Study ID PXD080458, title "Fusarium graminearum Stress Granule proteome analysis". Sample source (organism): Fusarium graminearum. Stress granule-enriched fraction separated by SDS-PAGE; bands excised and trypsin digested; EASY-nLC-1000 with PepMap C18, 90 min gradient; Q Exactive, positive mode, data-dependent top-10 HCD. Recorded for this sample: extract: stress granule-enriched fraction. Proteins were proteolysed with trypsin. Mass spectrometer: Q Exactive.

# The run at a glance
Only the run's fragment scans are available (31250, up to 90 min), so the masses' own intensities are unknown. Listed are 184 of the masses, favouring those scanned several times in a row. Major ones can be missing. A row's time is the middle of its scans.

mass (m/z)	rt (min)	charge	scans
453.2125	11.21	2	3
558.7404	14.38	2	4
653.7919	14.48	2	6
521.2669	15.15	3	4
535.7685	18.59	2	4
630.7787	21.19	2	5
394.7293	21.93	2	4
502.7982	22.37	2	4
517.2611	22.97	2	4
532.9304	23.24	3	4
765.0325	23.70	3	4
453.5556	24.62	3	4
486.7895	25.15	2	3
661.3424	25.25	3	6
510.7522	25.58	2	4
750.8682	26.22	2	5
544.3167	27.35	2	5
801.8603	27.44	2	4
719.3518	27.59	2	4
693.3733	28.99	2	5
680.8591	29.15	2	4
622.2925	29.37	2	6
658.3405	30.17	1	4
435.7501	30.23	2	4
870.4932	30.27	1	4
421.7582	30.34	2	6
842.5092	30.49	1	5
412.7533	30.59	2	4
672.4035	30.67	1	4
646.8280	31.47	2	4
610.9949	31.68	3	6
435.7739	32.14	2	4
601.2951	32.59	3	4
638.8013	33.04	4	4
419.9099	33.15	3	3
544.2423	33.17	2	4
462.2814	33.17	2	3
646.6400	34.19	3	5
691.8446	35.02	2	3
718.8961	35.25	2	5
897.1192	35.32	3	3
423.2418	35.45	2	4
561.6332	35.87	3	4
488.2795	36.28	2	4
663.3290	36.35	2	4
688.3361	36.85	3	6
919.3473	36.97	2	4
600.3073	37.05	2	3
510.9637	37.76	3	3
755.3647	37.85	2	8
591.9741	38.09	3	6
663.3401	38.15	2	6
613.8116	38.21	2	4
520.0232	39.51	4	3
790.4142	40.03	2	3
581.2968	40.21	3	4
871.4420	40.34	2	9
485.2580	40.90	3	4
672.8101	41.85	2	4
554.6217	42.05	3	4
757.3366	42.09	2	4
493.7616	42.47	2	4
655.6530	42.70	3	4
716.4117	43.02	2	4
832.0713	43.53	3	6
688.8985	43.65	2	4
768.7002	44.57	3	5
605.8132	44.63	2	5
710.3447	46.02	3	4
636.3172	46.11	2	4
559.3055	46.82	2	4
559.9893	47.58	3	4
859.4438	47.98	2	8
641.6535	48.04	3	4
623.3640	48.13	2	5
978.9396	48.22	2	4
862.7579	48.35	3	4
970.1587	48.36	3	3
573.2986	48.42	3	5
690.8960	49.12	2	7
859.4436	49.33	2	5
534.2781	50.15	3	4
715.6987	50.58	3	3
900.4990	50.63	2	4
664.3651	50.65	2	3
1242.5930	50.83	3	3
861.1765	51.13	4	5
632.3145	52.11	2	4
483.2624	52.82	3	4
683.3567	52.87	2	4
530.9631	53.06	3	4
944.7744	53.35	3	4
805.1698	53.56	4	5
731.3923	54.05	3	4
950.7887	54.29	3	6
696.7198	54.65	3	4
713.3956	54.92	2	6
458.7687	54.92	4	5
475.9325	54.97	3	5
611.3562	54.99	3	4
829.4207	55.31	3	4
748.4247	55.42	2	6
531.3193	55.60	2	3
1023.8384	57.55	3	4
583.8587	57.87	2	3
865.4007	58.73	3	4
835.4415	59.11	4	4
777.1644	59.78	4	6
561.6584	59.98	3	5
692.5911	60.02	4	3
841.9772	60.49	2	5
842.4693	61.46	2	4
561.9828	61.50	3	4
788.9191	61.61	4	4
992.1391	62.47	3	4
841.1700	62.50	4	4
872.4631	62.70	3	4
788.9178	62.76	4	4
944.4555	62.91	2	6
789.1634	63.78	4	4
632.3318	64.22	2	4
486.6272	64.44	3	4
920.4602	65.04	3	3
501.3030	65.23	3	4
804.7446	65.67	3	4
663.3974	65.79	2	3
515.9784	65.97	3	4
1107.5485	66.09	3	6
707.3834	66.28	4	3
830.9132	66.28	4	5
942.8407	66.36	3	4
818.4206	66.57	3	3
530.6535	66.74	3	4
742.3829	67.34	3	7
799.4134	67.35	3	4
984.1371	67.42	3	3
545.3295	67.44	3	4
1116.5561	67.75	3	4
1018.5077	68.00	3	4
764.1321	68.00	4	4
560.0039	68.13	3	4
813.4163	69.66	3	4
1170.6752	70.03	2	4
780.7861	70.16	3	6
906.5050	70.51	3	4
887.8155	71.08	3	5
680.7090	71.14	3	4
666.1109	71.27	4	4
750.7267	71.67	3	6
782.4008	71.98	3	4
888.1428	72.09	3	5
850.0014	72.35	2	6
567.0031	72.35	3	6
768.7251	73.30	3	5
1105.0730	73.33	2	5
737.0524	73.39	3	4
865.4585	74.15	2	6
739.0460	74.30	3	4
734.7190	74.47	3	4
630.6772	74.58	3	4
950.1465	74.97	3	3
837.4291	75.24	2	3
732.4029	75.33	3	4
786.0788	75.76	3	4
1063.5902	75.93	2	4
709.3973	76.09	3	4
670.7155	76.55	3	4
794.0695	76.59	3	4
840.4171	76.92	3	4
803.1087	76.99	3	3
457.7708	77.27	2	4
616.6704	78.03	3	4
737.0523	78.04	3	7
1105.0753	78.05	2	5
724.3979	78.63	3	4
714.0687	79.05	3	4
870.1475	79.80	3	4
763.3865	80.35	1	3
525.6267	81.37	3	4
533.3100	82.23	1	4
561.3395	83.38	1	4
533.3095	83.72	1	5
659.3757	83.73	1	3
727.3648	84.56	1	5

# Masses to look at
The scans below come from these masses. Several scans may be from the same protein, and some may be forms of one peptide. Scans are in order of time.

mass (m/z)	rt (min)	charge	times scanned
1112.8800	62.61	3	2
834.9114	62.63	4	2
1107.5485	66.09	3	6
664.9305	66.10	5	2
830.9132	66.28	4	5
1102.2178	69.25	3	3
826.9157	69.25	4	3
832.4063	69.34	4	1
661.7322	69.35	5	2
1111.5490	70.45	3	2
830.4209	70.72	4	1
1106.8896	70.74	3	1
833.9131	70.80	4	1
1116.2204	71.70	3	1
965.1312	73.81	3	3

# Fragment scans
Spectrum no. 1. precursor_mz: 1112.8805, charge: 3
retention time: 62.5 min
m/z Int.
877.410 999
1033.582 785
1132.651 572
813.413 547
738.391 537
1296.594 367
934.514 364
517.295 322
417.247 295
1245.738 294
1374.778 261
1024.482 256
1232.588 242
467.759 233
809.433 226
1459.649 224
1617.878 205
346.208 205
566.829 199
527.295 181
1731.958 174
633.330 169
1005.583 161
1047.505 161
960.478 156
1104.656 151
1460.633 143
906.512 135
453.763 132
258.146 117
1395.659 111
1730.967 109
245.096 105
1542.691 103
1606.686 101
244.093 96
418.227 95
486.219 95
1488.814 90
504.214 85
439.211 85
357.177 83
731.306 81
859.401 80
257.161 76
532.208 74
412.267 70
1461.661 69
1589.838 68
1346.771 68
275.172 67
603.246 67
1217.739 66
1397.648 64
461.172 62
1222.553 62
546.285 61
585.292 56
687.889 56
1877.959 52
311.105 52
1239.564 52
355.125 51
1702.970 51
Shortlist:
#1 AAIRDPNPVVVLENELM[+15.9949]YGQSFPM[+15.9949]SEAAQK, probability 0.99
Protein: pyruvate dehydrogenase (acetyl-transferring) (FUG_LOCUS540531, A0A4U9F3K9, Gibberella zeae)
Annotated peaks: {"275.172": "y2 +QK", "346.208": "y3 +A", "417.247": "y4 +A", "546.285": "y5 +E", "633.330": "y6 +S", "877.410": "y8 +PM[+15.9949]", "439.211": "y8²⁺", "1024.482": "y9 +F", "1239.564": "y11 +QS", "1296.594": "y12 +G", "1459.649": "y13 +Y", "1606.686": "y14 +M[+15.9949]", "412.267": "b4", "527.295": "b5 +D", "738.391": "b7 +PN", "418.227": "b8²⁺ +P", "934.514": "b9 +V", "467.759": "b9²⁺", "1033.582": "b10 +V", "517.295": "b10²⁺", "1132.651": "b11 +V", "566.829": "b11²⁺", "1245.738": "b12 +L", "1374.778": "b13 +E", "687.889": "b13²⁺", "1488.814": "b14 +N", "1617.878": "b15 +E", "809.433": "b15²⁺", "1730.967": "b16 +L", "1877.959": "b17 +M[+15.9949]", "257.161": "y2-H2O", "258.146": "y2-NH3", "813.413": "y8-CH4SO", "859.401": "y8-H2O", "960.478": "y9-CH4SO", "1222.553": "y11-NH3", "1232.588": "y12-CH4SO", "1395.659": "y13-CH4SO", "1542.691": "y14-CH4SO", "906.512": "a9", "1005.583": "a10", "1104.656": "a11", "1217.739": "a12", "244.093": "internal EN", "245.096": "internal PM[+15.9949]", "311.105": "internal M[+15.9949]Y", "357.177": "internal LEN", "461.172": "internal PM[+15.9949]SE", "486.219": "internal LENE", "504.214": "internal NELM[+15.9949]", "532.208": "internal PM[+15.9949]SEA", "603.246": "internal PM[+15.9949]SEAA", "1731.958": "b16 13C"}

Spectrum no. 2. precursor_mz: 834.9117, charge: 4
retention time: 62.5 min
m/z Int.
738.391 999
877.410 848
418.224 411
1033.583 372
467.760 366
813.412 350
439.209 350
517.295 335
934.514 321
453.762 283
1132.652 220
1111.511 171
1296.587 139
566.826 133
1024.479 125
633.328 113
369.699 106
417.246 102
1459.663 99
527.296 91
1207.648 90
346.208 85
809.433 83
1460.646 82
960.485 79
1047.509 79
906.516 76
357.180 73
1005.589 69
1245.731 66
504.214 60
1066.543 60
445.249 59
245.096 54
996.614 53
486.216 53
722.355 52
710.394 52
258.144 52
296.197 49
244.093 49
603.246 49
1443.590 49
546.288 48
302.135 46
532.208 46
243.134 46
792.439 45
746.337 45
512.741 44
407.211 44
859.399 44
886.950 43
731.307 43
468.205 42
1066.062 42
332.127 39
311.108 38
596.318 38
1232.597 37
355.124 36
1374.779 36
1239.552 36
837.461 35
The same neutral mass as scan 1, in a different charge state and at about the same time. Shared peaks include that scan's y5, y6, y8, y8²⁺, y9, y11, y12 and y13.
Shortlist:
#1 AAIRDPNPVVVLENELM[+15.9949]YGQSFPM[+15.9949]SEAAQK, probability 0.99
Protein: pyruvate dehydrogenase (acetyl-transferring) (FUG_LOCUS540531, A0A4U9F3K9, Gibberella zeae)
Annotated peaks: {"346.208": "y3 +AQK", "417.246": "y4 +A", "546.288": "y5 +E", "633.328": "y6 +S", "877.410": "y8 +PM[+15.9949]", "439.209": "y8²⁺", "1024.479": "y9 +F", "512.741": "y9²⁺", "1111.511": "y10 +S", "1239.552": "y11 +Q", "1296.587": "y12 +G", "1459.663": "y13 +Y", "527.296": "b5", "738.391": "b7 +PN", "369.699": "b7²⁺", "418.224": "b8²⁺ +P", "934.514": "b9 +V", "467.760": "b9²⁺", "1033.583": "b10 +V", "517.295": "b10²⁺", "1132.652": "b11 +V", "566.826": "b11²⁺", "1245.731": "b12 +L", "1374.779": "b13 +E", "809.433": "b15²⁺ +NE", "258.144": "y2-NH3", "813.412": "y8-CH4SO", "859.399": "y8-H2O", "407.211": "y8-CH4SO²⁺", "960.485": "y9-CH4SO", "1047.509": "y10-CH4SO", "1232.597": "y12-CH4SO", "710.394": "a7", "906.516": "a9", "1005.589": "a10", "243.134": "internal LE", "244.093": "internal EN", "245.096": "internal PM[+15.9949]", "296.197": "internal PVV", "311.108": "internal M[+15.9949]Y", "332.127": "internal PM[+15.9949]S", "357.180": "internal LEN", "504.214": "internal NELM[+15.9949]", "532.208": "internal PM[+15.9949]SEA", "603.246": "internal PM[+15.9949]SEAA"}

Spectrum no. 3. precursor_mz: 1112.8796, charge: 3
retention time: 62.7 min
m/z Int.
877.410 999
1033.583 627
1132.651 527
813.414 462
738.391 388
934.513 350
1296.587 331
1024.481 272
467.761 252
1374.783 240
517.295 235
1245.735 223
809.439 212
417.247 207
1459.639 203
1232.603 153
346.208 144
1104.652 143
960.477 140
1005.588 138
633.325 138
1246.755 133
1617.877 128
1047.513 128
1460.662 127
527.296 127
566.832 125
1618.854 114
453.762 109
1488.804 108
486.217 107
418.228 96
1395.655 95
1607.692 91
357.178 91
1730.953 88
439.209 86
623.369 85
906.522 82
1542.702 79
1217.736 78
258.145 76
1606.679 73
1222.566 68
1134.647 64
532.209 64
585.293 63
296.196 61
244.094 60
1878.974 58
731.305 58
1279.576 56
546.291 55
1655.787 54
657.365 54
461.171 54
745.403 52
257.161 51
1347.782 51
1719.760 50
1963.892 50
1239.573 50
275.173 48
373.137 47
Same neutral mass as scan 2, in a different charge state and at about the same time. Shared peaks include that scan's y5, y6, y8, y8²⁺, y9, y11, y12 and y13.
Shortlist:
#1 AAIRDPNPVVVLENELM[+15.9949]YGQSFPM[+15.9949]SEAAQK, probability 0.99
Protein: pyruvate dehydrogenase (acetyl-transferring) (FUG_LOCUS540531, A0A4U9F3K9, Gibberella zeae)
Annotated peaks: {"275.173": "y2 +QK", "346.208": "y3 +A", "417.247": "y4 +A", "546.291": "y5 +E", "633.325": "y6 +S", "877.410": "y8 +PM[+15.9949]", "439.209": "y8²⁺", "1024.481": "y9 +F", "1239.573": "y11 +QS", "1296.587": "y12 +G", "1459.639": "y13 +Y", "1606.679": "y14 +M[+15.9949]", "1719.760": "y15 +L", "527.296": "b5", "738.391": "b7 +PN", "418.228": "b8²⁺ +P", "934.513": "b9 +V", "467.761": "b9²⁺", "1033.583": "b10 +V", "517.295": "b10²⁺", "1132.651": "b11 +V", "566.832": "b11²⁺", "1245.735": "b12 +L", "623.369": "b12²⁺", "1374.783": "b13 +E", "1488.804": "b14 +N", "1617.877": "b15 +E", "809.439": "b15²⁺", "1730.953": "b16 +L", "257.161": "y2-H2O", "258.145": "y2-NH3", "813.414": "y8-CH4SO", "960.477": "y9-CH4SO", "1047.513": "y10-CH4SO", "1232.603": "y12-CH4SO", "1279.576": "y12-NH3", "1395.655": "y13-CH4SO", "1542.702": "y14-CH4SO", "1655.787": "y15-CH4SO", "906.522": "a9", "1005.588": "a10", "1104.652": "a11", "1217.736": "a12", "244.094": "internal EN", "296.196": "internal PVV", "357.178": "internal LEN", "373.137": "internal ENE", "461.171": "internal PM[+15.9949]SE", "486.217": "internal LENE", "532.209": "internal PM[+15.9949]SEA", "1607.692": "y14 13C"}

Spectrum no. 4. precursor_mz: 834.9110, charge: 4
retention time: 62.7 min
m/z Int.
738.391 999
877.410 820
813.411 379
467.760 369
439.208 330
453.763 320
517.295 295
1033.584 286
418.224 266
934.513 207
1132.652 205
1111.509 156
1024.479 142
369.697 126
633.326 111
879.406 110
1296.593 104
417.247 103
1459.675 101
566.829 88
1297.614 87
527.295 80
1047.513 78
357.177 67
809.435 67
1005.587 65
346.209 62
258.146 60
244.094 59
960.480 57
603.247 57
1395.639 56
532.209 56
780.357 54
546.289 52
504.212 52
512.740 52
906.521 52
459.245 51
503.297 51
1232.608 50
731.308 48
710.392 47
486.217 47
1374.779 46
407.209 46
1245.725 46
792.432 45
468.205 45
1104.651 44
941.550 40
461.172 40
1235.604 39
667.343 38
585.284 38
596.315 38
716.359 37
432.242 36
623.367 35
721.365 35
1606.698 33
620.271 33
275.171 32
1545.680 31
The same neutral mass as scan 3, in a different charge state and at about the same time. The peaks in common include scan 3's y4, y5, y6, y8, y8²⁺, y9, y12 and y14.
Shortlist:
#1 AAIRDPNPVVVLENELM[+15.9949]YGQSFPM[+15.9949]SEAAQK, probability 0.99
Protein: pyruvate dehydrogenase (acetyl-transferring) (FUG_LOCUS540531, A0A4U9F3K9, Gibberella zeae)
Annotated peaks: {"275.171": "y2 +QK", "346.209": "y3 +A", "417.247": "y4 +A", "546.289": "y5 +E", "633.326": "y6 +S", "780.357": "y7 +M[+15.9949]", "877.410": "y8 +P", "439.208": "y8²⁺", "1024.479": "y9 +F", "512.740": "y9²⁺", "1111.509": "y10 +S", "1296.593": "y12 +GQ", "1606.698": "y14 +M[+15.9949]Y", "527.295": "b5", "738.391": "b7 +PN", "369.697": "b7²⁺", "418.224": "b8²⁺ +P", "934.513": "b9 +V", "467.760": "b9²⁺", "1033.584": "b10 +V", "517.295": "b10²⁺", "1132.652": "b11 +V", "566.829": "b11²⁺", "1245.725": "b12 +L", "623.367": "b12²⁺", "1374.779": "b13 +E", "809.435": "b15²⁺ +NE", "258.146": "y2-NH3", "716.359": "y7-CH4SO", "813.411": "y8-CH4SO", "407.209": "y8-CH4SO²⁺", "960.480": "y9-CH4SO", "1047.513": "y10-CH4SO", "721.365": "b7-NH3", "459.245": "b9-NH3²⁺", "710.392": "a7", "906.521": "a9", "1005.587": "a10", "1104.651": "a11", "244.094": "internal EN", "357.177": "internal LEN", "461.172": "internal PM[+15.9949]SE", "504.212": "internal NELM[+15.9949]", "532.209": "internal PM[+15.9949]SEA", "603.247": "internal PM[+15.9949]SEAA"}

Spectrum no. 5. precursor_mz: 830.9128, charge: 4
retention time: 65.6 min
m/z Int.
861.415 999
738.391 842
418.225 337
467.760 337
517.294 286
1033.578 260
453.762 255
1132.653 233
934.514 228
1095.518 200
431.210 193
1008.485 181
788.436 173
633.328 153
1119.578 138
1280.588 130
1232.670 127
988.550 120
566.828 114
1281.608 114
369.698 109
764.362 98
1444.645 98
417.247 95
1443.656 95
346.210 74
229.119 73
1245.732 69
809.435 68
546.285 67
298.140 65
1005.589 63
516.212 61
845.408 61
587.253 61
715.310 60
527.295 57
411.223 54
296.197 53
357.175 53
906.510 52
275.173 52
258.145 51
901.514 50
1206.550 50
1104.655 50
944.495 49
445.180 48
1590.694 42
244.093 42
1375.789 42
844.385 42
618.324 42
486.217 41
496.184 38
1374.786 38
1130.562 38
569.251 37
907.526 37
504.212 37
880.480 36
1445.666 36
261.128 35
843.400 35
Relative to scan 4, the neutral mass is about 15.99 Da lighter. Recurring here: that scan's b12, b13, b15²⁺, y2, y3, y4, y5 and y6. Shifted by that mass, divided by the ion's charge: that scan's y7 to 764.362, y8 to 861.415, y8²⁺ to 431.210, y9 to 1008.485, y10 to 1095.518.
Shortlist:
#1 AAIRDPNPVVVLENELM[+15.9949]YGQSFPMSEAAQK, probability 0.99
Protein: pyruvate dehydrogenase (acetyl-transferring) (FUG_LOCUS540531, A0A4U9F3K9, Gibberella zeae)
Annotated peaks: {"275.173": "y2 +QK", "346.210": "y3 +A", "417.247": "y4 +A", "546.285": "y5 +E", "633.328": "y6 +S", "764.362": "y7 +M", "861.415": "y8 +P", "431.210": "y8²⁺", "1008.485": "y9 +F", "1095.518": "y10 +S", "1280.588": "y12 +GQ", "1443.656": "y13 +Y", "1590.694": "y14 +M[+15.9949]", "527.295": "b5", "738.391": "b7 +PN", "369.698": "b7²⁺", "418.225": "b8²⁺ +P", "934.514": "b9 +V", "467.760": "b9²⁺", "1033.578": "b10 +V", "517.294": "b10²⁺", "1132.653": "b11 +V", "566.828": "b11²⁺", "1245.732": "b12 +L", "1374.786": "b13 +E", "809.435": "b15²⁺ +NE", "258.145": "y2-NH3", "843.400": "y8-H2O", "844.385": "y8-NH3", "1206.550": "y11-NH3", "1005.589": "a10", "1104.655": "a11", "244.093": "internal EN", "261.128": "internal LM[+15.9949]", "296.197": "internal PVV", "357.175": "internal LEN", "445.180": "internal PMSE", "496.184": "internal M[+15.9949]YGQ", "504.212": "internal NELM[+15.9949]", "516.212": "internal PMSEA", "587.253": "internal PMSEAA", "1375.789": "b13 13C"}

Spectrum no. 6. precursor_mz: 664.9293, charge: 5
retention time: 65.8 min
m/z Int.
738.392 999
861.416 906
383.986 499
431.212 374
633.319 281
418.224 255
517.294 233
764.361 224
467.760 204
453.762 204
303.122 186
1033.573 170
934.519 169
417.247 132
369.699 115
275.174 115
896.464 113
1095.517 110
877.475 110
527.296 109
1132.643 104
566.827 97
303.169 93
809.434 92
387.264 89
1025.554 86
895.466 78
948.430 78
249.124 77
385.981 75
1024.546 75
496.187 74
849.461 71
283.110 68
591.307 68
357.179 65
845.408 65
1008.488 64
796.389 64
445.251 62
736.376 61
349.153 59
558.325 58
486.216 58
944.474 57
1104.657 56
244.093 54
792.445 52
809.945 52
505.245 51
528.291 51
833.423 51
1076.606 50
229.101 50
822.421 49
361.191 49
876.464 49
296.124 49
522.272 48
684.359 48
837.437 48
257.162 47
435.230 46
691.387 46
The same neutral mass as scan 5, at another charge and at about the same time. Shared peaks include scan 5's y2, y4, y6, y7, y8, y8²⁺, y9 and y10.
Shortlist:
#1 AAIRDPNPVVVLENELM[+15.9949]YGQSFPMSEAAQK, probability 0.90
Protein: pyruvate dehydrogenase (acetyl-transferring) (FUG_LOCUS540531, A0A4U9F3K9, Gibberella zeae)
Annotated peaks: {"275.174": "y2 +QK", "417.247": "y4 +AA", "633.319": "y6 +SE", "764.361": "y7 +M", "861.416": "y8 +P", "431.212": "y8²⁺", "1008.488": "y9 +F", "1095.517": "y10 +S", "527.296": "b5", "738.392": "b7 +PN", "369.699": "b7²⁺", "418.224": "b8²⁺ +P", "934.519": "b9 +V", "467.760": "b9²⁺", "1033.573": "b10 +V", "517.294": "b10²⁺", "1132.643": "b11 +V", "566.827": "b11²⁺", "809.434": "b15²⁺", "257.162": "y2-H2O", "361.191": "b7-NH3²⁺", "558.325": "b11-NH3²⁺", "1104.657": "a11", "229.101": "internal PM", "244.093": "internal EN", "349.153": "internal YGQ", "357.179": "internal LEN", "496.187": "internal M[+15.9949]YGQ"}

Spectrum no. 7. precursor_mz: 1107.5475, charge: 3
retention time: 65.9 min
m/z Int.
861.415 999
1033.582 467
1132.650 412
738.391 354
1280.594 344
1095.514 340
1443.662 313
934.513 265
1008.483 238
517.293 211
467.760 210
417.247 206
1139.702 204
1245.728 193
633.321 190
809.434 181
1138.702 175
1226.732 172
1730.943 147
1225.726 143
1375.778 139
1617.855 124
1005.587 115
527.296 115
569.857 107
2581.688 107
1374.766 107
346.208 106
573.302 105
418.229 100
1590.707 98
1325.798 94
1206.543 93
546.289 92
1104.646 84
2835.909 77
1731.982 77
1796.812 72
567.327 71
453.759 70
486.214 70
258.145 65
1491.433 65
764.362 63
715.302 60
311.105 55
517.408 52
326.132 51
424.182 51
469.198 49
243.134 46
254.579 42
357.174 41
The same neutral mass as scan 5, at another charge and at about the same time. Shared peaks include scan 5's y6, y7, y8, y9, y10, y12, y13 and y14.
Shortlist:
#1 AAIRDPNPVVVLENELM[+15.9949]YGQSFPMSEAAQK, probability 0.99
Protein: pyruvate dehydrogenase (acetyl-transferring) (FUG_LOCUS540531, A0A4U9F3K9, Gibberella zeae)
Annotated peaks: {"346.208": "y3 +AQK", "417.247": "y4 +A", "546.289": "y5 +E", "633.321": "y6 +S", "764.362": "y7 +M", "861.415": "y8 +P", "1008.483": "y9 +F", "1095.514": "y10 +S", "1280.594": "y12 +GQ", "1443.662": "y13 +Y", "1590.707": "y14 +M[+15.9949]", "527.296": "b5", "738.391": "b7 +PN", "418.229": "b8²⁺ +P", "934.513": "b9 +V", "467.760": "b9²⁺", "1033.582": "b10 +V", "517.293": "b10²⁺", "1132.650": "b11 +V", "1245.728": "b12 +L", "1374.766": "b13 +E", "1617.855": "b15 +NE", "809.434": "b15²⁺", "1730.943": "b16 +L", "258.145": "y2-NH3", "1206.543": "y11-NH3", "1005.587": "a10", "243.134": "internal LE", "311.105": "internal M[+15.9949]Y", "424.182": "internal DPNP", "1375.778": "b13 13C"}

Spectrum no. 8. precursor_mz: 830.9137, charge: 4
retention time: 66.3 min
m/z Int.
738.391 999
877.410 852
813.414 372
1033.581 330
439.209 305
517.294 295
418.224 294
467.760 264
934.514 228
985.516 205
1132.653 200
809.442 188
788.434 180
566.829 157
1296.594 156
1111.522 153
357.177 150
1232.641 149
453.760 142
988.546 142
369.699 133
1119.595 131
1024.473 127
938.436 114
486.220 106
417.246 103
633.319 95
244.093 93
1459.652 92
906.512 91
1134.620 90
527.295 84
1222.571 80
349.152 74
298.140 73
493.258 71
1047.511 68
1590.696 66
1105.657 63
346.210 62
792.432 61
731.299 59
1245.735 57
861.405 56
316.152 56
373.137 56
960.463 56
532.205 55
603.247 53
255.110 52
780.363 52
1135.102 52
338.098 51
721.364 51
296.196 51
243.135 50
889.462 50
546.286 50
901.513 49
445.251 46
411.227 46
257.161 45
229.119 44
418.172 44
Same precursor as scan 5. A modification may sit on another residue here, which would move the fragments between the two sites. Recurring here: scan 5's b11²⁺, b12, b15²⁺, y3, y4, y5, y6 and y14.
Shortlist:
#1 AAIRDPNPVVVLENELMYGQSFPM[+15.9949]SEAAQK, probability 0.99
Protein: pyruvate dehydrogenase (acetyl-transferring) (FUG_LOCUS540531, A0A4U9F3K9, Gibberella zeae)
Annotated peaks: {"346.210": "y3 +AQK", "417.246": "y4 +A", "546.286": "y5 +E", "633.319": "y6 +S", "780.363": "y7 +M[+15.9949]", "877.410": "y8 +P", "439.209": "y8²⁺", "1024.473": "y9 +F", "1111.522": "y10 +S", "1296.594": "y12 +GQ", "1459.652": "y13 +Y", "1590.696": "y14 +M", "527.295": "b5", "738.391": "b7 +PN", "369.699": "b7²⁺", "418.224": "b8²⁺ +P", "934.514": "b9 +V", "467.760": "b9²⁺", "1033.581": "b10 +V", "517.294": "b10²⁺", "1132.653": "b11 +V", "566.829": "b11²⁺", "1245.735": "b12 +L", "809.442": "b15²⁺ +ENE", "257.161": "y2-H2O", "813.414": "y8-CH4SO", "1047.511": "y10-CH4SO", "721.364": "b7-NH3", "906.512": "a9", "243.135": "internal LE", "244.093": "internal EN", "296.196": "internal PVV", "349.152": "internal YGQ", "357.177": "internal LEN", "373.137": "internal ENE", "486.220": "internal LENE", "532.205": "internal PM[+15.9949]SEA", "603.247": "internal PM[+15.9949]SEAA"}

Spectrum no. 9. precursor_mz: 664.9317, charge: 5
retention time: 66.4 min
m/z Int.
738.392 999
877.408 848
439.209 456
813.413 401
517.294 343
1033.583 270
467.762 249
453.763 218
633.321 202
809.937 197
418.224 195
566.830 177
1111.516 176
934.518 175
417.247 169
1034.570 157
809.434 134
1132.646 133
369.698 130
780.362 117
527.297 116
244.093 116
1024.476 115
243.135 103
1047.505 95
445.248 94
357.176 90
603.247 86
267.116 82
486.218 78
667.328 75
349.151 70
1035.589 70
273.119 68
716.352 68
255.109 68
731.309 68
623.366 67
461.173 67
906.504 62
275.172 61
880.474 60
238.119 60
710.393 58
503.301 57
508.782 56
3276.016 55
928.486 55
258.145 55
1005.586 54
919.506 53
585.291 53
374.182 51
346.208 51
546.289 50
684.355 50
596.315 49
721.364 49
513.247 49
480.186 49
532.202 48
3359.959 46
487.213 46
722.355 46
The same neutral mass as scan 5, in a different charge state. A modification may sit on another residue here, which would move the fragments between the two sites. Shared peaks include that scan's b11, b11²⁺, b15²⁺, y2, y3, y4, y5 and y6.
Shortlist:
#1 AAIRDPNPVVVLENELMYGQSFPM[+15.9949]SEAAQK, probability 0.99
Protein: pyruvate dehydrogenase (acetyl-transferring) (FUG_LOCUS540531, A0A4U9F3K9, Gibberella zeae)
Annotated peaks: {"275.172": "y2 +QK", "346.208": "y3 +A", "417.247": "y4 +A", "546.289": "y5 +E", "633.321": "y6 +S", "780.362": "y7 +M[+15.9949]", "877.408": "y8 +P", "439.209": "y8²⁺", "1024.476": "y9 +F", "1111.516": "y10 +S", "527.297": "b5", "738.392": "b7 +PN", "369.698": "b7²⁺", "418.224": "b8²⁺ +P", "934.518": "b9 +V", "467.762": "b9²⁺", "1033.583": "b10 +V", "517.294": "b10²⁺", "1132.646": "b11 +V", "566.830": "b11²⁺", "623.366": "b12²⁺ +L", "809.434": "b15²⁺ +ENE", "258.145": "y2-NH3", "813.413": "y8-CH4SO", "721.364": "b7-NH3", "508.782": "b10-NH3²⁺", "710.393": "a7", "1005.586": "a10", "243.135": "internal LE", "244.093": "internal EN", "255.109": "internal GQS-H2O", "273.119": "internal GQS", "349.151": "internal YGQ", "357.176": "internal LEN", "461.173": "internal PM[+15.9949]SE", "486.218": "internal LENE", "603.247": "internal PM[+15.9949]SEAA", "809.937": "b15²⁺ 13C"}

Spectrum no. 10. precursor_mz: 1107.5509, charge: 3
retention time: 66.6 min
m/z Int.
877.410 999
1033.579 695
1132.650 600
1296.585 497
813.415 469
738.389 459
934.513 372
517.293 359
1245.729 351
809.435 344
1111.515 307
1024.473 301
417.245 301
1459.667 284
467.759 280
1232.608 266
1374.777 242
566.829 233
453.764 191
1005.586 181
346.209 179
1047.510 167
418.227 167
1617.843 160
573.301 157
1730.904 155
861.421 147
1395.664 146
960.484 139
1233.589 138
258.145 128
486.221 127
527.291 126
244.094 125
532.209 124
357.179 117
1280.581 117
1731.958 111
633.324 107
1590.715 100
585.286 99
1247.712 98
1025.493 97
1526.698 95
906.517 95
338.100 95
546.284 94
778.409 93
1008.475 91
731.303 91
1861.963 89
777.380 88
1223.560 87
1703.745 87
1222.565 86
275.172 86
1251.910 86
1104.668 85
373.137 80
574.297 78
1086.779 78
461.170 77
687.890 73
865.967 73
The same neutral mass as scan 8, at another charge and at about the same time. Recurring here: scan 8's y5, y6, y8, y9, y10, y12, y13 and y14.
Shortlist:
#1 AAIRDPNPVVVLENELMYGQSFPM[+15.9949]SEAAQK, probability 0.99
Protein: pyruvate dehydrogenase (acetyl-transferring) (FUG_LOCUS540531, A0A4U9F3K9, Gibberella zeae)
Annotated peaks: {"275.172": "y2 +QK", "346.209": "y3 +A", "417.245": "y4 +A", "546.284": "y5 +E", "633.324": "y6 +S", "877.410": "y8 +PM[+15.9949]", "1024.473": "y9 +F", "1111.515": "y10 +S", "1296.585": "y12 +GQ", "1459.667": "y13 +Y", "1590.715": "y14 +M", "527.291": "b5", "738.389": "b7 +PN", "418.227": "b8²⁺ +P", "934.513": "b9 +V", "467.759": "b9²⁺", "1033.579": "b10 +V", "517.293": "b10²⁺", "1132.650": "b11 +V", "566.829": "b11²⁺", "1245.729": "b12 +L", "1374.777": "b13 +E", "687.890": "b13²⁺", "1617.843": "b15 +NE", "809.435": "b15²⁺", "865.967": "b16²⁺ +L", "1861.963": "b17 +M", "258.145": "y2-NH3", "813.415": "y8-CH4SO", "960.484": "y9-CH4SO", "1047.510": "y10-CH4SO", "1395.664": "y13-CH4SO", "1526.698": "y14-CH4SO", "906.517": "a9", "1005.586": "a10", "244.094": "internal EN", "357.179": "internal LEN", "373.137": "internal ENE", "461.170": "internal PM[+15.9949]SE", "486.221": "internal LENE", "532.209": "internal PM[+15.9949]SEA"}

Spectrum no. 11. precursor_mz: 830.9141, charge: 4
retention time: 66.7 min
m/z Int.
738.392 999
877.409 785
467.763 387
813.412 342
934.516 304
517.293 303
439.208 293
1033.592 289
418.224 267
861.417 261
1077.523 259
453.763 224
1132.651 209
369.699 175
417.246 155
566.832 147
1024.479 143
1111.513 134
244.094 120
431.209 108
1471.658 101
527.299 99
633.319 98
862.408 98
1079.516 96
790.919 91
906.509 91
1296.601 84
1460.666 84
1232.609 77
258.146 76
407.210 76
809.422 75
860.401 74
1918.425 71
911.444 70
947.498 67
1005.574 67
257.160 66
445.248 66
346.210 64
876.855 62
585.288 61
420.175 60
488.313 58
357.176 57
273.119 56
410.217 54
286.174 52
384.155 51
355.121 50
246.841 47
Same precursor as scan 8 and at about the same time. Shared peaks include that scan's y3, y4, y6, y8, y8²⁺, y9, y10 and y12.
Shortlist:
#1 AAIRDPNPVVVLENELMYGQSFPM[+15.9949]SEAAQK, probability 0.90
Protein: pyruvate dehydrogenase (acetyl-transferring) (FUG_LOCUS540531, A0A4U9F3K9, Gibberella zeae)
Annotated peaks: {"346.210": "y3 +AQK", "417.246": "y4 +A", "633.319": "y6 +SE", "877.409": "y8 +PM[+15.9949]", "439.208": "y8²⁺", "1024.479": "y9 +F", "1111.513": "y10 +S", "1296.601": "y12 +GQ", "527.299": "b5", "738.392": "b7 +PN", "369.699": "b7²⁺", "418.224": "b8²⁺ +P", "934.516": "b9 +V", "467.763": "b9²⁺", "1033.592": "b10 +V", "517.293": "b10²⁺", "1132.651": "b11 +V", "566.832": "b11²⁺", "809.422": "b15²⁺", "257.160": "y2-H2O", "258.146": "y2-NH3", "813.412": "y8-CH4SO", "407.210": "y8-CH4SO²⁺", "244.094": "internal EN", "273.119": "internal GQS", "357.176": "internal LEN"}

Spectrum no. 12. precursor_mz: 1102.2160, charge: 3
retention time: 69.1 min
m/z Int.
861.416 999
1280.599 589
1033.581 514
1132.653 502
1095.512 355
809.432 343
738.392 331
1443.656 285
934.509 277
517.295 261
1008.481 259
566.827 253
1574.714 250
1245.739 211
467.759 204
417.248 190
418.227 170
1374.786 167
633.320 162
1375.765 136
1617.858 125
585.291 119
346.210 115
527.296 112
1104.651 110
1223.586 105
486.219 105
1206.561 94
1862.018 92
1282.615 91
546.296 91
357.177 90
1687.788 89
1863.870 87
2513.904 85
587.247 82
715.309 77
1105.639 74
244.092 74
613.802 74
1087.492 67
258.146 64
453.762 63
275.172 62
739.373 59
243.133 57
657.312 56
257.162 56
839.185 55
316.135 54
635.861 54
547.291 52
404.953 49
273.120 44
Relative to scan 6, the neutral mass is about 15.98 Da lighter. Recurring here: that scan's b11²⁺, b15²⁺, y2, y4, y6, y8, y9 and y10.
Shortlist:
#1 AAIRDPNPVVVLENELMYGQSFPMSEAAQK, probability 0.99
Protein: pyruvate dehydrogenase (acetyl-transferring) (FUG_LOCUS540531, A0A4U9F3K9, Gibberella zeae)
Annotated peaks: {"275.172": "y2 +QK", "346.210": "y3 +A", "417.248": "y4 +A", "546.296": "y5 +E", "633.320": "y6 +S", "861.416": "y8 +PM", "1008.481": "y9 +F", "1095.512": "y10 +S", "1223.586": "y11 +Q", "1280.599": "y12 +G", "1443.656": "y13 +Y", "1574.714": "y14 +M", "1687.788": "y15 +L", "527.296": "b5", "738.392": "b7 +PN", "418.227": "b8²⁺ +P", "934.509": "b9 +V", "467.759": "b9²⁺", "1033.581": "b10 +V", "517.295": "b10²⁺", "1132.653": "b11 +V", "566.827": "b11²⁺", "1245.739": "b12 +L", "1374.786": "b13 +E", "1617.858": "b15 +NE", "809.432": "b15²⁺", "1862.018": "b17 +LM", "257.162": "y2-H2O", "258.146": "y2-NH3", "1206.561": "y11-NH3", "1104.651": "a11", "243.133": "internal LE", "244.092": "internal EN", "273.120": "internal GQS", "316.135": "internal PMS", "357.177": "internal LEN", "486.219": "internal LENE"}

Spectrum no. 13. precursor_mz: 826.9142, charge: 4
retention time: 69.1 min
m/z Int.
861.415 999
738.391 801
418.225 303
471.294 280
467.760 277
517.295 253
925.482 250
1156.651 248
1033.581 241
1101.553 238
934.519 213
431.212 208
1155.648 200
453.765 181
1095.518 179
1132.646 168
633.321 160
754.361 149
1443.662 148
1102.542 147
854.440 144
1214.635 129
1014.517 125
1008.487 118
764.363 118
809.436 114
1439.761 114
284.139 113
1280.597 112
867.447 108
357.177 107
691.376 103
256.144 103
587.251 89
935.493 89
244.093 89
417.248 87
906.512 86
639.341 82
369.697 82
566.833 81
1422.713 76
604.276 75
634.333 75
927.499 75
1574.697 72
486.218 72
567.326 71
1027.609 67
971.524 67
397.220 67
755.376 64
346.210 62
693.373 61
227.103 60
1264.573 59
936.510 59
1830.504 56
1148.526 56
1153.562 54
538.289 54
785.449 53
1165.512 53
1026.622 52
The same neutral mass as scan 12, in a different charge state and at about the same time. The peaks in common include scan 12's y4, y6, y8, y9, y10, y12, y13 and y14.
Shortlist:
#1 AAIRDPNPVVVLENELMYGQSFPMSEAAQK, probability 0.99
Protein: pyruvate dehydrogenase (acetyl-transferring) (FUG_LOCUS540531, A0A4U9F3K9, Gibberella zeae)
Annotated peaks: {"346.210": "y3 +AQK", "417.248": "y4 +A", "633.321": "y6 +SE", "764.363": "y7 +M", "861.415": "y8 +P", "431.212": "y8²⁺", "1008.487": "y9 +F", "1095.518": "y10 +S", "1280.597": "y12 +GQ", "1443.662": "y13 +Y", "1574.697": "y14 +M", "738.391": "b7", "369.697": "b7²⁺", "418.225": "b8²⁺ +P", "934.519": "b9 +V", "467.760": "b9²⁺", "1033.581": "b10 +V", "517.295": "b10²⁺", "1132.646": "b11 +V", "566.833": "b11²⁺", "809.436": "b15²⁺", "244.093": "internal EN", "357.177": "internal LEN", "486.218": "internal LENE", "587.251": "internal PMSEAA"}

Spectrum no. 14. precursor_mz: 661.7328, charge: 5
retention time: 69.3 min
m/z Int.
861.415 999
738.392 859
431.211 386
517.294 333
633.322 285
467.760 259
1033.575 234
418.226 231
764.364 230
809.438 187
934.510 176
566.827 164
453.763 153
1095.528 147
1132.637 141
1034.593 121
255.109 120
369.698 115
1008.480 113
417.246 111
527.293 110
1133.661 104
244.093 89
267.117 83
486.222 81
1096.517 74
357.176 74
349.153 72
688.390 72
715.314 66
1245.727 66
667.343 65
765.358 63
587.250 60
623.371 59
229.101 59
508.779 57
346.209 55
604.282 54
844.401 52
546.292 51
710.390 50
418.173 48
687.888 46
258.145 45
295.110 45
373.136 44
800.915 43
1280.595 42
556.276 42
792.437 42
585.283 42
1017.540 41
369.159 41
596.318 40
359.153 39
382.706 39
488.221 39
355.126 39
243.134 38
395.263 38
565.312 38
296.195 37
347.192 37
The same neutral mass as scan 13, at another charge and at about the same time. The peaks in common include that scan's y4, y6, y7, y8, y8²⁺, y9, y10 and y12.
Shortlist:
#1 AAIRDPNPVVVLENELMYGQSFPMSEAAQK, probability 0.99
Protein: pyruvate dehydrogenase (acetyl-transferring) (FUG_LOCUS540531, A0A4U9F3K9, Gibberella zeae)
Annotated peaks: {"346.209": "y3 +AQK", "417.246": "y4 +A", "546.292": "y5 +E", "633.322": "y6 +S", "764.364": "y7 +M", "861.415": "y8 +P", "431.211": "y8²⁺", "1008.480": "y9 +F", "1095.528": "y10 +S", "1280.595": "y12 +GQ", "844.401": "y15²⁺ +LMY", "527.293": "b5", "738.392": "b7 +PN", "369.698": "b7²⁺", "418.226": "b8²⁺ +P", "934.510": "b9 +V", "467.760": "b9²⁺", "1033.575": "b10 +V", "517.294": "b10²⁺", "1132.637": "b11 +V", "566.827": "b11²⁺", "1245.727": "b12 +L", "623.371": "b12²⁺", "687.888": "b13²⁺ +E", "809.438": "b15²⁺ +NE", "258.145": "y2-NH3", "508.779": "b10-NH3²⁺", "800.915": "b15-NH3²⁺", "229.101": "internal PM", "243.134": "internal LE", "244.093": "internal EN", "267.117": "internal MY-CO", "295.110": "internal MY", "296.195": "internal PVV", "349.153": "internal YGQ", "355.126": "internal ENE-H2O", "357.176": "internal LEN", "373.136": "internal ENE", "395.263": "internal PVVV", "486.222": "internal LENE", "488.221": "internal NELM", "587.250": "internal PMSEAA", "688.390": "b13²⁺ 13C"}

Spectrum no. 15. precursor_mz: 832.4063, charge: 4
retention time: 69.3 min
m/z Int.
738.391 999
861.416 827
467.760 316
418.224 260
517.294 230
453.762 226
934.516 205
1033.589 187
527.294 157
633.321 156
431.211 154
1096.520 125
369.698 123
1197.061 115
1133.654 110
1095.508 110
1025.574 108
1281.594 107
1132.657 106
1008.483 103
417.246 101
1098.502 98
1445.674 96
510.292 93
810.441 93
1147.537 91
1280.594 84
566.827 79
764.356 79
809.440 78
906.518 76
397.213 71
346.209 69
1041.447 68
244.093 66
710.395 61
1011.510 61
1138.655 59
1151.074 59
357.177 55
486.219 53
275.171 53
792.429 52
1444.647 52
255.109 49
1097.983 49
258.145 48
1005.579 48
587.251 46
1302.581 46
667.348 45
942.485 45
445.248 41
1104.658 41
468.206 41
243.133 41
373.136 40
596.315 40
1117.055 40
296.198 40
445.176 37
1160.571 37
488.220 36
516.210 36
Compared with scan 13, the neutral mass is about 21.97 Da heavier. Shared peaks include scan 13's y4, y6, y7, y8, y8²⁺, y9, y10 and y12.
Shortlist:
#1 AAIRDPNPVVVLENELMYGQSFPMSEAAQK plus a sodium ion in place of a proton (+21.982 Da), site not determined, probability 0.90
Protein: pyruvate dehydrogenase (acetyl-transferring) (FUG_LOCUS540531, A0A4U9F3K9, Gibberella zeae)
Annotated peaks: {"275.171": "y2 +QK", "346.209": "y3 +A", "417.246": "y4 +A", "633.321": "y6 +SE", "764.356": "y7 +M", "861.416": "y8 +P", "431.211": "y8²⁺", "1008.483": "y9 +F", "1095.508": "y10 +S", "1280.594": "y12 +GQ", "1041.447": "y18²⁺", "1097.983": "y19²⁺ +L", "1147.537": "y20²⁺ +V", "1197.061": "y21²⁺ +V", "527.294": "b5", "738.391": "b7 +PN", "369.698": "b7²⁺", "418.224": "b8²⁺ +P", "934.516": "b9 +V", "467.760": "b9²⁺", "1033.589": "b10 +V", "517.294": "b10²⁺", "1132.657": "b11 +V", "566.827": "b11²⁺", "942.485": "b17²⁺", "258.145": "y2-NH3", "1151.074": "b21-H2O²⁺", "710.395": "a7", "906.518": "a9", "1005.579": "a10", "1104.658": "a11", "243.133": "internal LE", "244.093": "internal EN", "296.198": "internal PVV", "357.177": "internal LEN", "445.176": "internal PMSE", "516.210": "internal PMSEA", "587.251": "internal PMSEAA", "1096.520": "y10 13C", "1133.654": "b11 13C", "1281.594": "y12 13C"}

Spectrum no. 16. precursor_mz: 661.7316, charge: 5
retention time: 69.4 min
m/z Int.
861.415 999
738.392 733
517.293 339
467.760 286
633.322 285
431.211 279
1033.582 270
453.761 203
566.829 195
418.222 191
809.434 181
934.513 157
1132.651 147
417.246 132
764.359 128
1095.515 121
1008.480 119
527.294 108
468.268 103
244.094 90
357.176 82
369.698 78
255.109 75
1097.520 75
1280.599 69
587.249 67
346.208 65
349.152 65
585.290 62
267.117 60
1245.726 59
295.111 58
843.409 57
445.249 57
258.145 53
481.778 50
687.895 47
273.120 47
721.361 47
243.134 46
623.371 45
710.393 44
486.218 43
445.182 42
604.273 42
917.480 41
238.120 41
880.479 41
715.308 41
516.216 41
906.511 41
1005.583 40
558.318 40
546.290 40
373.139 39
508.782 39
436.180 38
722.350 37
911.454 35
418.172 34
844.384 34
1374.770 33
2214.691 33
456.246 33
The same neutral mass as scan 12, at another charge and at about the same time. The peaks in common include that scan's y3, y4, y5, y6, y8, y9, y10 and y12.
Shortlist:
#1 AAIRDPNPVVVLENELMYGQSFPMSEAAQK, probability 0.99
Protein: pyruvate dehydrogenase (acetyl-transferring) (FUG_LOCUS540531, A0A4U9F3K9, Gibberella zeae)
Annotated peaks: {"346.208": "y3 +AQK", "417.246": "y4 +A", "546.290": "y5 +E", "633.322": "y6 +S", "764.359": "y7 +M", "861.415": "y8 +P", "431.211": "y8²⁺", "1008.480": "y9 +F", "1095.515": "y10 +S", "1280.599": "y12 +GQ", "844.384": "y15²⁺ +LMY", "527.294": "b5", "738.392": "b7 +PN", "369.698": "b7²⁺", "418.222": "b8²⁺ +P", "934.513": "b9 +V", "467.760": "b9²⁺", "1033.582": "b10 +V", "517.293": "b10²⁺", "1132.651": "b11 +V", "566.829": "b11²⁺", "1245.726": "b12 +L", "623.371": "b12²⁺", "1374.770": "b13 +E", "687.895": "b13²⁺", "809.434": "b15²⁺ +NE", "258.145": "y2-NH3", "843.409": "y8-H2O", "721.361": "b7-NH3", "917.480": "b9-NH3", "508.782": "b10-NH3²⁺", "558.318": "b11-NH3²⁺", "710.393": "a7", "906.511": "a9", "1005.583": "a10", "243.134": "internal LE", "244.094": "internal EN", "255.109": "internal GQS-H2O", "267.117": "internal MY-CO", "273.120": "internal GQS", "295.111": "internal MY", "349.152": "internal YGQ", "357.176": "internal LEN", "373.139": "internal ENE", "436.180": "internal YGQS", "456.246": "internal VLEN", "486.218": "internal LENE", "516.216": "internal PMSEA", "587.249": "internal PMSEAA"}

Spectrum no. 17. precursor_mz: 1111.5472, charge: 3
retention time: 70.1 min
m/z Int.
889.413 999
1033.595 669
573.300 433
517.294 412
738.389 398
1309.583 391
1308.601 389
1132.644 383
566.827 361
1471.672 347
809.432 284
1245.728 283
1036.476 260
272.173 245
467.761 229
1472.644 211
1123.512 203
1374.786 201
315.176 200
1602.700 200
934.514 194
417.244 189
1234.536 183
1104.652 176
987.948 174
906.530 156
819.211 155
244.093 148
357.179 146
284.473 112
Shortlist:
#1 AAIRDPNPVVVLENELMYGQSFPMS[+27.9949]EAAQK, probability 0.35
Protein: pyruvate dehydrogenase (acetyl-transferring) (FUG_LOCUS540531, A0A4U9F3K9, Gibberella zeae), if the peptide is right
Annotated peaks: {"417.244": "y4", "889.413": "y8", "1036.476": "y9 +F", "1123.512": "y10 +S", "1308.601": "y12 +GQ", "1471.672": "y13 +Y", "1602.700": "y14 +M", "738.389": "b7", "934.514": "b9 +PV", "467.761": "b9²⁺", "1033.595": "b10 +V", "517.294": "b10²⁺", "1132.644": "b11 +V", "566.827": "b11²⁺", "1245.728": "b12 +L", "1374.786": "b13 +E", "809.432": "b15²⁺ +NE", "1234.536": "y11-NH3", "1104.652": "a11", "244.093": "internal EN", "357.179": "internal LEN"}

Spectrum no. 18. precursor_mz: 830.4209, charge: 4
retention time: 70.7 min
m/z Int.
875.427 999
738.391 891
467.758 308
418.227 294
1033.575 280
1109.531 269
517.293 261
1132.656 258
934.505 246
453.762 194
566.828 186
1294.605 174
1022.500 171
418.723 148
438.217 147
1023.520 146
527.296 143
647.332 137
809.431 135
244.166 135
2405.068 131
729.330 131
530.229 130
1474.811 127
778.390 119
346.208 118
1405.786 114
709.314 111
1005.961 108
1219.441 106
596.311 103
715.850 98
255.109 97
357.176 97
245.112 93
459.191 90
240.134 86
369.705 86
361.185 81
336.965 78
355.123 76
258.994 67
Relative to scan 13, the neutral mass is about 14.03 Da heavier. Shared peaks include scan 13's b9, b9²⁺, b10, b10²⁺, b11, b11²⁺, b15²⁺ and y3. Moved by the same mass, divided by the ion's charge: scan 13's y7 to 778.390, y8 to 875.427, y8²⁺ to 438.217, y9 to 1022.500, y10 to 1109.531.
Shortlist:
#1 AAIRDPNPVVVLENELMYGQSFPMSE[+14.0157]AAQK, probability 0.85
Protein: pyruvate dehydrogenase (acetyl-transferring) (FUG_LOCUS540531, A0A4U9F3K9, Gibberella zeae)
Annotated peaks: {"346.208": "y3 +AQK", "647.332": "y6 +SE[+14.0157]A", "778.390": "y7 +M", "875.427": "y8 +P", "438.217": "y8²⁺", "1022.500": "y9 +F", "1109.531": "y10 +S", "1294.605": "y12 +GQ", "729.330": "y13²⁺ +Y", "527.296": "b5", "738.391": "b7 +PN", "369.705": "b7²⁺", "418.227": "b8²⁺ +P", "934.505": "b9 +V", "467.758": "b9²⁺", "1033.575": "b10 +V", "517.293": "b10²⁺", "1132.656": "b11 +V", "566.828": "b11²⁺", "809.431": "b15²⁺", "361.185": "b7-NH3²⁺", "357.176": "internal LEN", "459.191": "internal PMSE[+14.0157]", "530.229": "internal PMSE[+14.0157]A"}

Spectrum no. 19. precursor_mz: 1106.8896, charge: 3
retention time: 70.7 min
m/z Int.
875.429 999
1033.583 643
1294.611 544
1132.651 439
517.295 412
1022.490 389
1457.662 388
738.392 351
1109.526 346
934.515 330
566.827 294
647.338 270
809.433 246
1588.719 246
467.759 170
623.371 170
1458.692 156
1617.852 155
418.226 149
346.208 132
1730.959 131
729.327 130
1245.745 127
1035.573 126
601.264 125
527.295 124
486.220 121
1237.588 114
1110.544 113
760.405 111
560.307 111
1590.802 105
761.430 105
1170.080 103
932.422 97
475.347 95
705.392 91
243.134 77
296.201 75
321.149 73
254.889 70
The same neutral mass as scan 18, at another charge and at about the same time. The peaks in common include that scan's b11²⁺, b15²⁺, y3, y6, y8, y9, y10 and y12.
Shortlist:
#1 AAIRDPNPVVVLENELMYGQSFPMSE[+14.0157]AAQK, probability 0.85
Protein: pyruvate dehydrogenase (acetyl-transferring) (FUG_LOCUS540531, A0A4U9F3K9, Gibberella zeae)
Annotated peaks: {"346.208": "y3 +AQK", "560.307": "y5 +E[+14.0157]A", "647.338": "y6 +S", "875.429": "y8 +PM", "1022.490": "y9 +F", "1109.526": "y10 +S", "1237.588": "y11 +Q", "1294.611": "y12 +G", "1457.662": "y13 +Y", "1588.719": "y14 +M", "527.295": "b5", "738.392": "b7 +PN", "418.226": "b8²⁺ +P", "934.515": "b9 +V", "467.759": "b9²⁺", "1033.583": "b10 +V", "517.295": "b10²⁺", "1132.651": "b11 +V", "566.827": "b11²⁺", "1245.745": "b12 +L", "623.371": "b12²⁺", "1617.852": "b15 +ENE", "809.433": "b15²⁺", "1730.959": "b16 +L", "243.134": "internal LE", "486.220": "internal LENE", "601.264": "internal PMSE[+14.0157]AA"}

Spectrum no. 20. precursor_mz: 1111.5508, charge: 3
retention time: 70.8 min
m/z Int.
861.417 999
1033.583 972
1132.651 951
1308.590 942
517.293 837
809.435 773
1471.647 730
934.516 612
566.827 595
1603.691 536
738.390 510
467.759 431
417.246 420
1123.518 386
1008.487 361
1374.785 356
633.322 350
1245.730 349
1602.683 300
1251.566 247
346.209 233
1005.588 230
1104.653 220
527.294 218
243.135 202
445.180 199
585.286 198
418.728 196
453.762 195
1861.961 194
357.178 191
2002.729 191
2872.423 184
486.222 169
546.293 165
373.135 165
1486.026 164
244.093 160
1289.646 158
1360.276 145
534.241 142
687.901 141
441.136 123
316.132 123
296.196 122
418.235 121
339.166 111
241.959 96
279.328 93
Relative to scan 13, the neutral mass is about 28.00 Da heavier. Recurring here: that scan's b11, b11²⁺, b15²⁺, y3, y4, y6, y8 and y9. Moved by the same mass: scan 13's y10 to 1123.518, y12 to 1308.590, y13 to 1471.647, y14 to 1602.683.
Shortlist:
#1 AAIRDPNPVVVLENELMYGQS[+27.9949]FPMSEAAQK, probability 0.90
Protein: pyruvate dehydrogenase (acetyl-transferring) (FUG_LOCUS540531, A0A4U9F3K9, Gibberella zeae)
Annotated peaks: {"346.209": "y3 +AQK", "417.246": "y4 +A", "546.293": "y5 +E", "633.322": "y6 +S", "861.417": "y8 +PM", "1008.487": "y9 +F", "1123.518": "y10 +S[+27.9949]", "1251.566": "y11 +Q", "1308.590": "y12 +G", "1471.647": "y13 +Y", "1602.683": "y14 +M", "527.294": "b5", "738.390": "b7 +PN", "934.516": "b9 +PV", "467.759": "b9²⁺", "1033.583": "b10 +V", "517.293": "b10²⁺", "1132.651": "b11 +V", "566.827": "b11²⁺", "1245.730": "b12 +L", "1374.785": "b13 +E", "687.901": "b13²⁺", "809.435": "b15²⁺ +NE", "1005.588": "a10", "1104.653": "a11", "243.135": "internal LE", "244.093": "internal EN", "296.196": "internal PVV", "316.132": "internal PMS", "339.166": "internal LEN-H2O", "357.178": "internal LEN", "373.135": "internal ENE", "486.222": "internal LENE", "1603.691": "y14 13C"}

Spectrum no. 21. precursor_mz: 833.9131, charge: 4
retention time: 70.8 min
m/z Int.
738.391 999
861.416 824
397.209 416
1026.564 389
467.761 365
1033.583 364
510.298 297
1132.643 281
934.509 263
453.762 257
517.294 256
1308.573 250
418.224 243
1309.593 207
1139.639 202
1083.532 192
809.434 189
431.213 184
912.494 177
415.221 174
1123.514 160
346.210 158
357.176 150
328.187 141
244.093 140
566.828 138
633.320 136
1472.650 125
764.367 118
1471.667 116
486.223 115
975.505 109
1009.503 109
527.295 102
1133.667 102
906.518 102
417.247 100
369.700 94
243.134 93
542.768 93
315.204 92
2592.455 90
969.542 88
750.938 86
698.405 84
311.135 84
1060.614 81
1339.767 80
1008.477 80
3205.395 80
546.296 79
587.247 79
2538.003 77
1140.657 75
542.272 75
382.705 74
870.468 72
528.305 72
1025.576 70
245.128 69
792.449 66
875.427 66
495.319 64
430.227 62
The same neutral mass as scan 20, in a different charge state and at about the same time. Shared peaks include that scan's y3, y4, y5, y6, y8, y9, y10 and y13.
Shortlist:
#1 AAIRDPNPVVVLENELMYGQS[+27.9949]FPMSEAAQK, probability 0.90
Protein: pyruvate dehydrogenase (acetyl-transferring) (FUG_LOCUS540531, A0A4U9F3K9, Gibberella zeae)
Annotated peaks: {"346.210": "y3 +AQK", "417.247": "y4 +A", "546.296": "y5 +E", "633.320": "y6 +S", "764.367": "y7 +M", "861.416": "y8 +P", "431.213": "y8²⁺", "1008.477": "y9 +F", "1123.514": "y10 +S[+27.9949]", "1471.667": "y13 +YGQ", "527.295": "b5", "738.391": "b7 +PN", "369.700": "b7²⁺", "418.224": "b8²⁺ +P", "934.509": "b9 +V", "467.761": "b9²⁺", "1033.583": "b10 +V", "517.294": "b10²⁺", "1132.643": "b11 +V", "566.828": "b11²⁺", "809.434": "b15²⁺", "906.518": "a9", "243.134": "internal LE", "244.093": "internal EN", "245.128": "internal FP", "357.176": "internal LEN", "486.223": "internal LENE", "587.247": "internal PMSEAA"}

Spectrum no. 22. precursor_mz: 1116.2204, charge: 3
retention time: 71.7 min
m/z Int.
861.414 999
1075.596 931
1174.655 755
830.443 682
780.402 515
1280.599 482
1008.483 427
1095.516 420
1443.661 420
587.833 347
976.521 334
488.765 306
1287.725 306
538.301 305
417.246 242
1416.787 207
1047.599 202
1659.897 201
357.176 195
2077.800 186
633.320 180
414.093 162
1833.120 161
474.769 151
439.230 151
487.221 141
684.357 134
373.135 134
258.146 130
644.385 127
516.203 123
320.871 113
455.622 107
Against scan 13, the neutral mass is about 42.01 Da heavier. Shared peaks include that scan's y4, y6, y8, y9, y10, y12 and y13. Moved by the same mass, divided by the ion's charge: that scan's b7 to 780.402, b8²⁺ to 439.230, b9 to 976.521, b9²⁺ to 488.765, b10 to 1075.596.
Shortlist:
#1 [+42.0106]-AAIRDPNPVVVLENELMYGQSFPMSEAAQK, probability 0.60
Protein: pyruvate dehydrogenase (acetyl-transferring) (FUG_LOCUS540531, A0A4U9F3K9, Gibberella zeae), if the peptide is right
Annotated peaks: {"417.246": "y4", "633.320": "y6 +SE", "861.414": "y8 +PM", "1008.483": "y9 +F", "1095.516": "y10 +S", "1280.599": "y12 +GQ", "1443.661": "y13 +Y", "780.402": "b7", "439.230": "b8²⁺ +P", "976.521": "b9 +V", "488.765": "b9²⁺", "1075.596": "b10 +V", "538.301": "b10²⁺", "1174.655": "b11 +V", "587.833": "b11²⁺", "1416.787": "b13 +LE", "830.443": "b15²⁺ +NE", "258.146": "y2-NH3", "1047.599": "a10", "357.176": "internal LEN", "373.135": "internal ENE"}

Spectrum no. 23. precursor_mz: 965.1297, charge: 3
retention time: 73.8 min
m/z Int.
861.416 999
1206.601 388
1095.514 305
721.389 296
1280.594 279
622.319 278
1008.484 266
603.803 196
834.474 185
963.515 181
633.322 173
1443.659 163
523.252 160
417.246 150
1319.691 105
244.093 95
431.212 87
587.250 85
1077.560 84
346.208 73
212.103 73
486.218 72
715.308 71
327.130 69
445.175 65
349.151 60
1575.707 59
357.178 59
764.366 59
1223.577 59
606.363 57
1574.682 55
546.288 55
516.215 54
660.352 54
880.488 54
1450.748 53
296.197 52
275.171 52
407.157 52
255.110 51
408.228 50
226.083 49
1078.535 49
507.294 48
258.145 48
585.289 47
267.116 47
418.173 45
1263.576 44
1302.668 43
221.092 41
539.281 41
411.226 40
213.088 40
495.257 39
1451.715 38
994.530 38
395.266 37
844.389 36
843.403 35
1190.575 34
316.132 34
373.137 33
Against scan 16, this peptide measures about 411.25 Da lighter. The peaks in common include that scan's y6, y7, y8, y8²⁺, y9, y10, y12 and y15²⁺. Moved by the same mass: scan 16's b7 to 327.130 (b3 here), b9 to 523.252 (b5 here), b10 to 622.319 (b6 here), b11 to 721.389 (b7 here), b12 to 834.474 (b8 here).
Shortlist:
#1 DPNPVVVLENELMYGQSFPMSEAAQK, probability 0.95
Protein: pyruvate dehydrogenase (acetyl-transferring) (FUG_LOCUS540531, A0A4U9F3K9, Gibberella zeae)
Annotated peaks: {"275.171": "y2 +QK", "346.208": "y3 +A", "417.246": "y4 +A", "546.288": "y5 +E", "633.322": "y6 +S", "764.366": "y7 +M", "861.416": "y8 +P", "431.212": "y8²⁺", "1008.484": "y9 +F", "1095.514": "y10 +S", "1223.577": "y11 +Q", "1280.594": "y12 +G", "1443.659": "y13 +Y", "844.389": "y15²⁺ +LM", "213.088": "b2 +DP", "327.130": "b3 +N", "523.252": "b5 +PV", "622.319": "b6 +V", "721.389": "b7 +V", "834.474": "b8 +L", "963.515": "b9 +E", "1077.560": "b10 +N", "1206.601": "b11 +E", "1319.691": "b12 +L", "258.145": "y2-NH3", "843.403": "y8-H2O", "1263.576": "y12-NH3", "407.157": "b4-NH3", "1302.668": "b12-NH3", "495.257": "a5", "212.103": "internal PN", "221.092": "internal YG", "226.083": "internal EN-H2O", "244.093": "internal EN", "296.197": "internal PVV", "316.132": "internal PMS", "349.151": "internal YGQ", "357.178": "internal LEN", "373.137": "internal ENE", "395.266": "internal PVVV", "408.228": "internal PNPV", "445.175": "internal PMSE", "486.218": "internal LENE", "507.294": "internal PNPVV", "516.215": "internal PMSEA", "587.250": "internal PMSEAA", "606.363": "internal PNPVVV"}

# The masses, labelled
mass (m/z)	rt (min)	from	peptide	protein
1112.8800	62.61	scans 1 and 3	AAIRDPNPVVVLENELM[+15.9949]YGQSFPM[+15.9949]SEAAQK	pyruvate dehydrogenase (acetyl-transferring) (A0A4U9F3K9)
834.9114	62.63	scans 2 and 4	AAIRDPNPVVVLENELM[+15.9949]YGQSFPM[+15.9949]SEAAQK	pyruvate dehydrogenase (acetyl-transferring) (A0A4U9F3K9)
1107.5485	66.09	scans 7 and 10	AAIRDPNPVVVLENELM[+15.9949]YGQSFPMSEAAQK	pyruvate dehydrogenase (acetyl-transferring) (A0A4U9F3K9)
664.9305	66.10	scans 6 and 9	AAIRDPNPVVVLENELMYGQSFPM[+15.9949]SEAAQK	pyruvate dehydrogenase (acetyl-transferring) (A0A4U9F3K9)
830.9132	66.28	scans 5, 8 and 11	AAIRDPNPVVVLENELM[+15.9949]YGQSFPMSEAAQK	pyruvate dehydrogenase (acetyl-transferring) (A0A4U9F3K9)
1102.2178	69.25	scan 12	AAIRDPNPVVVLENELMYGQSFPMSEAAQK	pyruvate dehydrogenase (acetyl-transferring) (A0A4U9F3K9)
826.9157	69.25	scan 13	AAIRDPNPVVVLENELMYGQSFPMSEAAQK	pyruvate dehydrogenase (acetyl-transferring) (A0A4U9F3K9)
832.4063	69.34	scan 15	AAIRDPNPVVVLENELMYGQSFPMSEAAQK with a sodium ion in place of a proton (+21.982 Da); the site is not settled	pyruvate dehydrogenase (acetyl-transferring) (A0A4U9F3K9)
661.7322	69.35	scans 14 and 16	AAIRDPNPVVVLENELMYGQSFPMSEAAQK	pyruvate dehydrogenase (acetyl-transferring) (A0A4U9F3K9)
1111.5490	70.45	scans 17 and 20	AAIRDPNPVVVLENELMYGQS[+27.9949]FPMSEAAQK	pyruvate dehydrogenase (acetyl-transferring) (A0A4U9F3K9)
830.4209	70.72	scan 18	AAIRDPNPVVVLENELMYGQSFPMSE[+14.0157]AAQK	pyruvate dehydrogenase (acetyl-transferring) (A0A4U9F3K9)
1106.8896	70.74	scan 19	AAIRDPNPVVVLENELMYGQSFPMSE[+14.0157]AAQK	pyruvate dehydrogenase (acetyl-transferring) (A0A4U9F3K9)
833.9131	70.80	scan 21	AAIRDPNPVVVLENELMYGQS[+27.9949]FPMSEAAQK	pyruvate dehydrogenase (acetyl-transferring) (A0A4U9F3K9)
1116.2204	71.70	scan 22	[+42.0106]-AAIRDPNPVVVLENELMYGQSFPMSEAAQK (uncertain)	pyruvate dehydrogenase (acetyl-transferring) (A0A4U9F3K9), if the peptide is right
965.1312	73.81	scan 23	DPNPVVVLENELMYGQSFPMSEAAQK	pyruvate dehydrogenase (acetyl-transferring) (A0A4U9F3K9)

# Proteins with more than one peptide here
- Scans 1, 2, 3, 4, 5, 6, 7, 8, 9, 10, 11, 12, 13, 14, 15, 16, 18, 19, 20, 21 and 23: 2 peptides of pyruvate dehydrogenase (acetyl-transferring) (FUG_LOCUS540531, A0A4U9F3K9, Gibberella zeae). These scans cover residues 216-245 of its 1664 residues. Scans 17 and 22 may belong here too.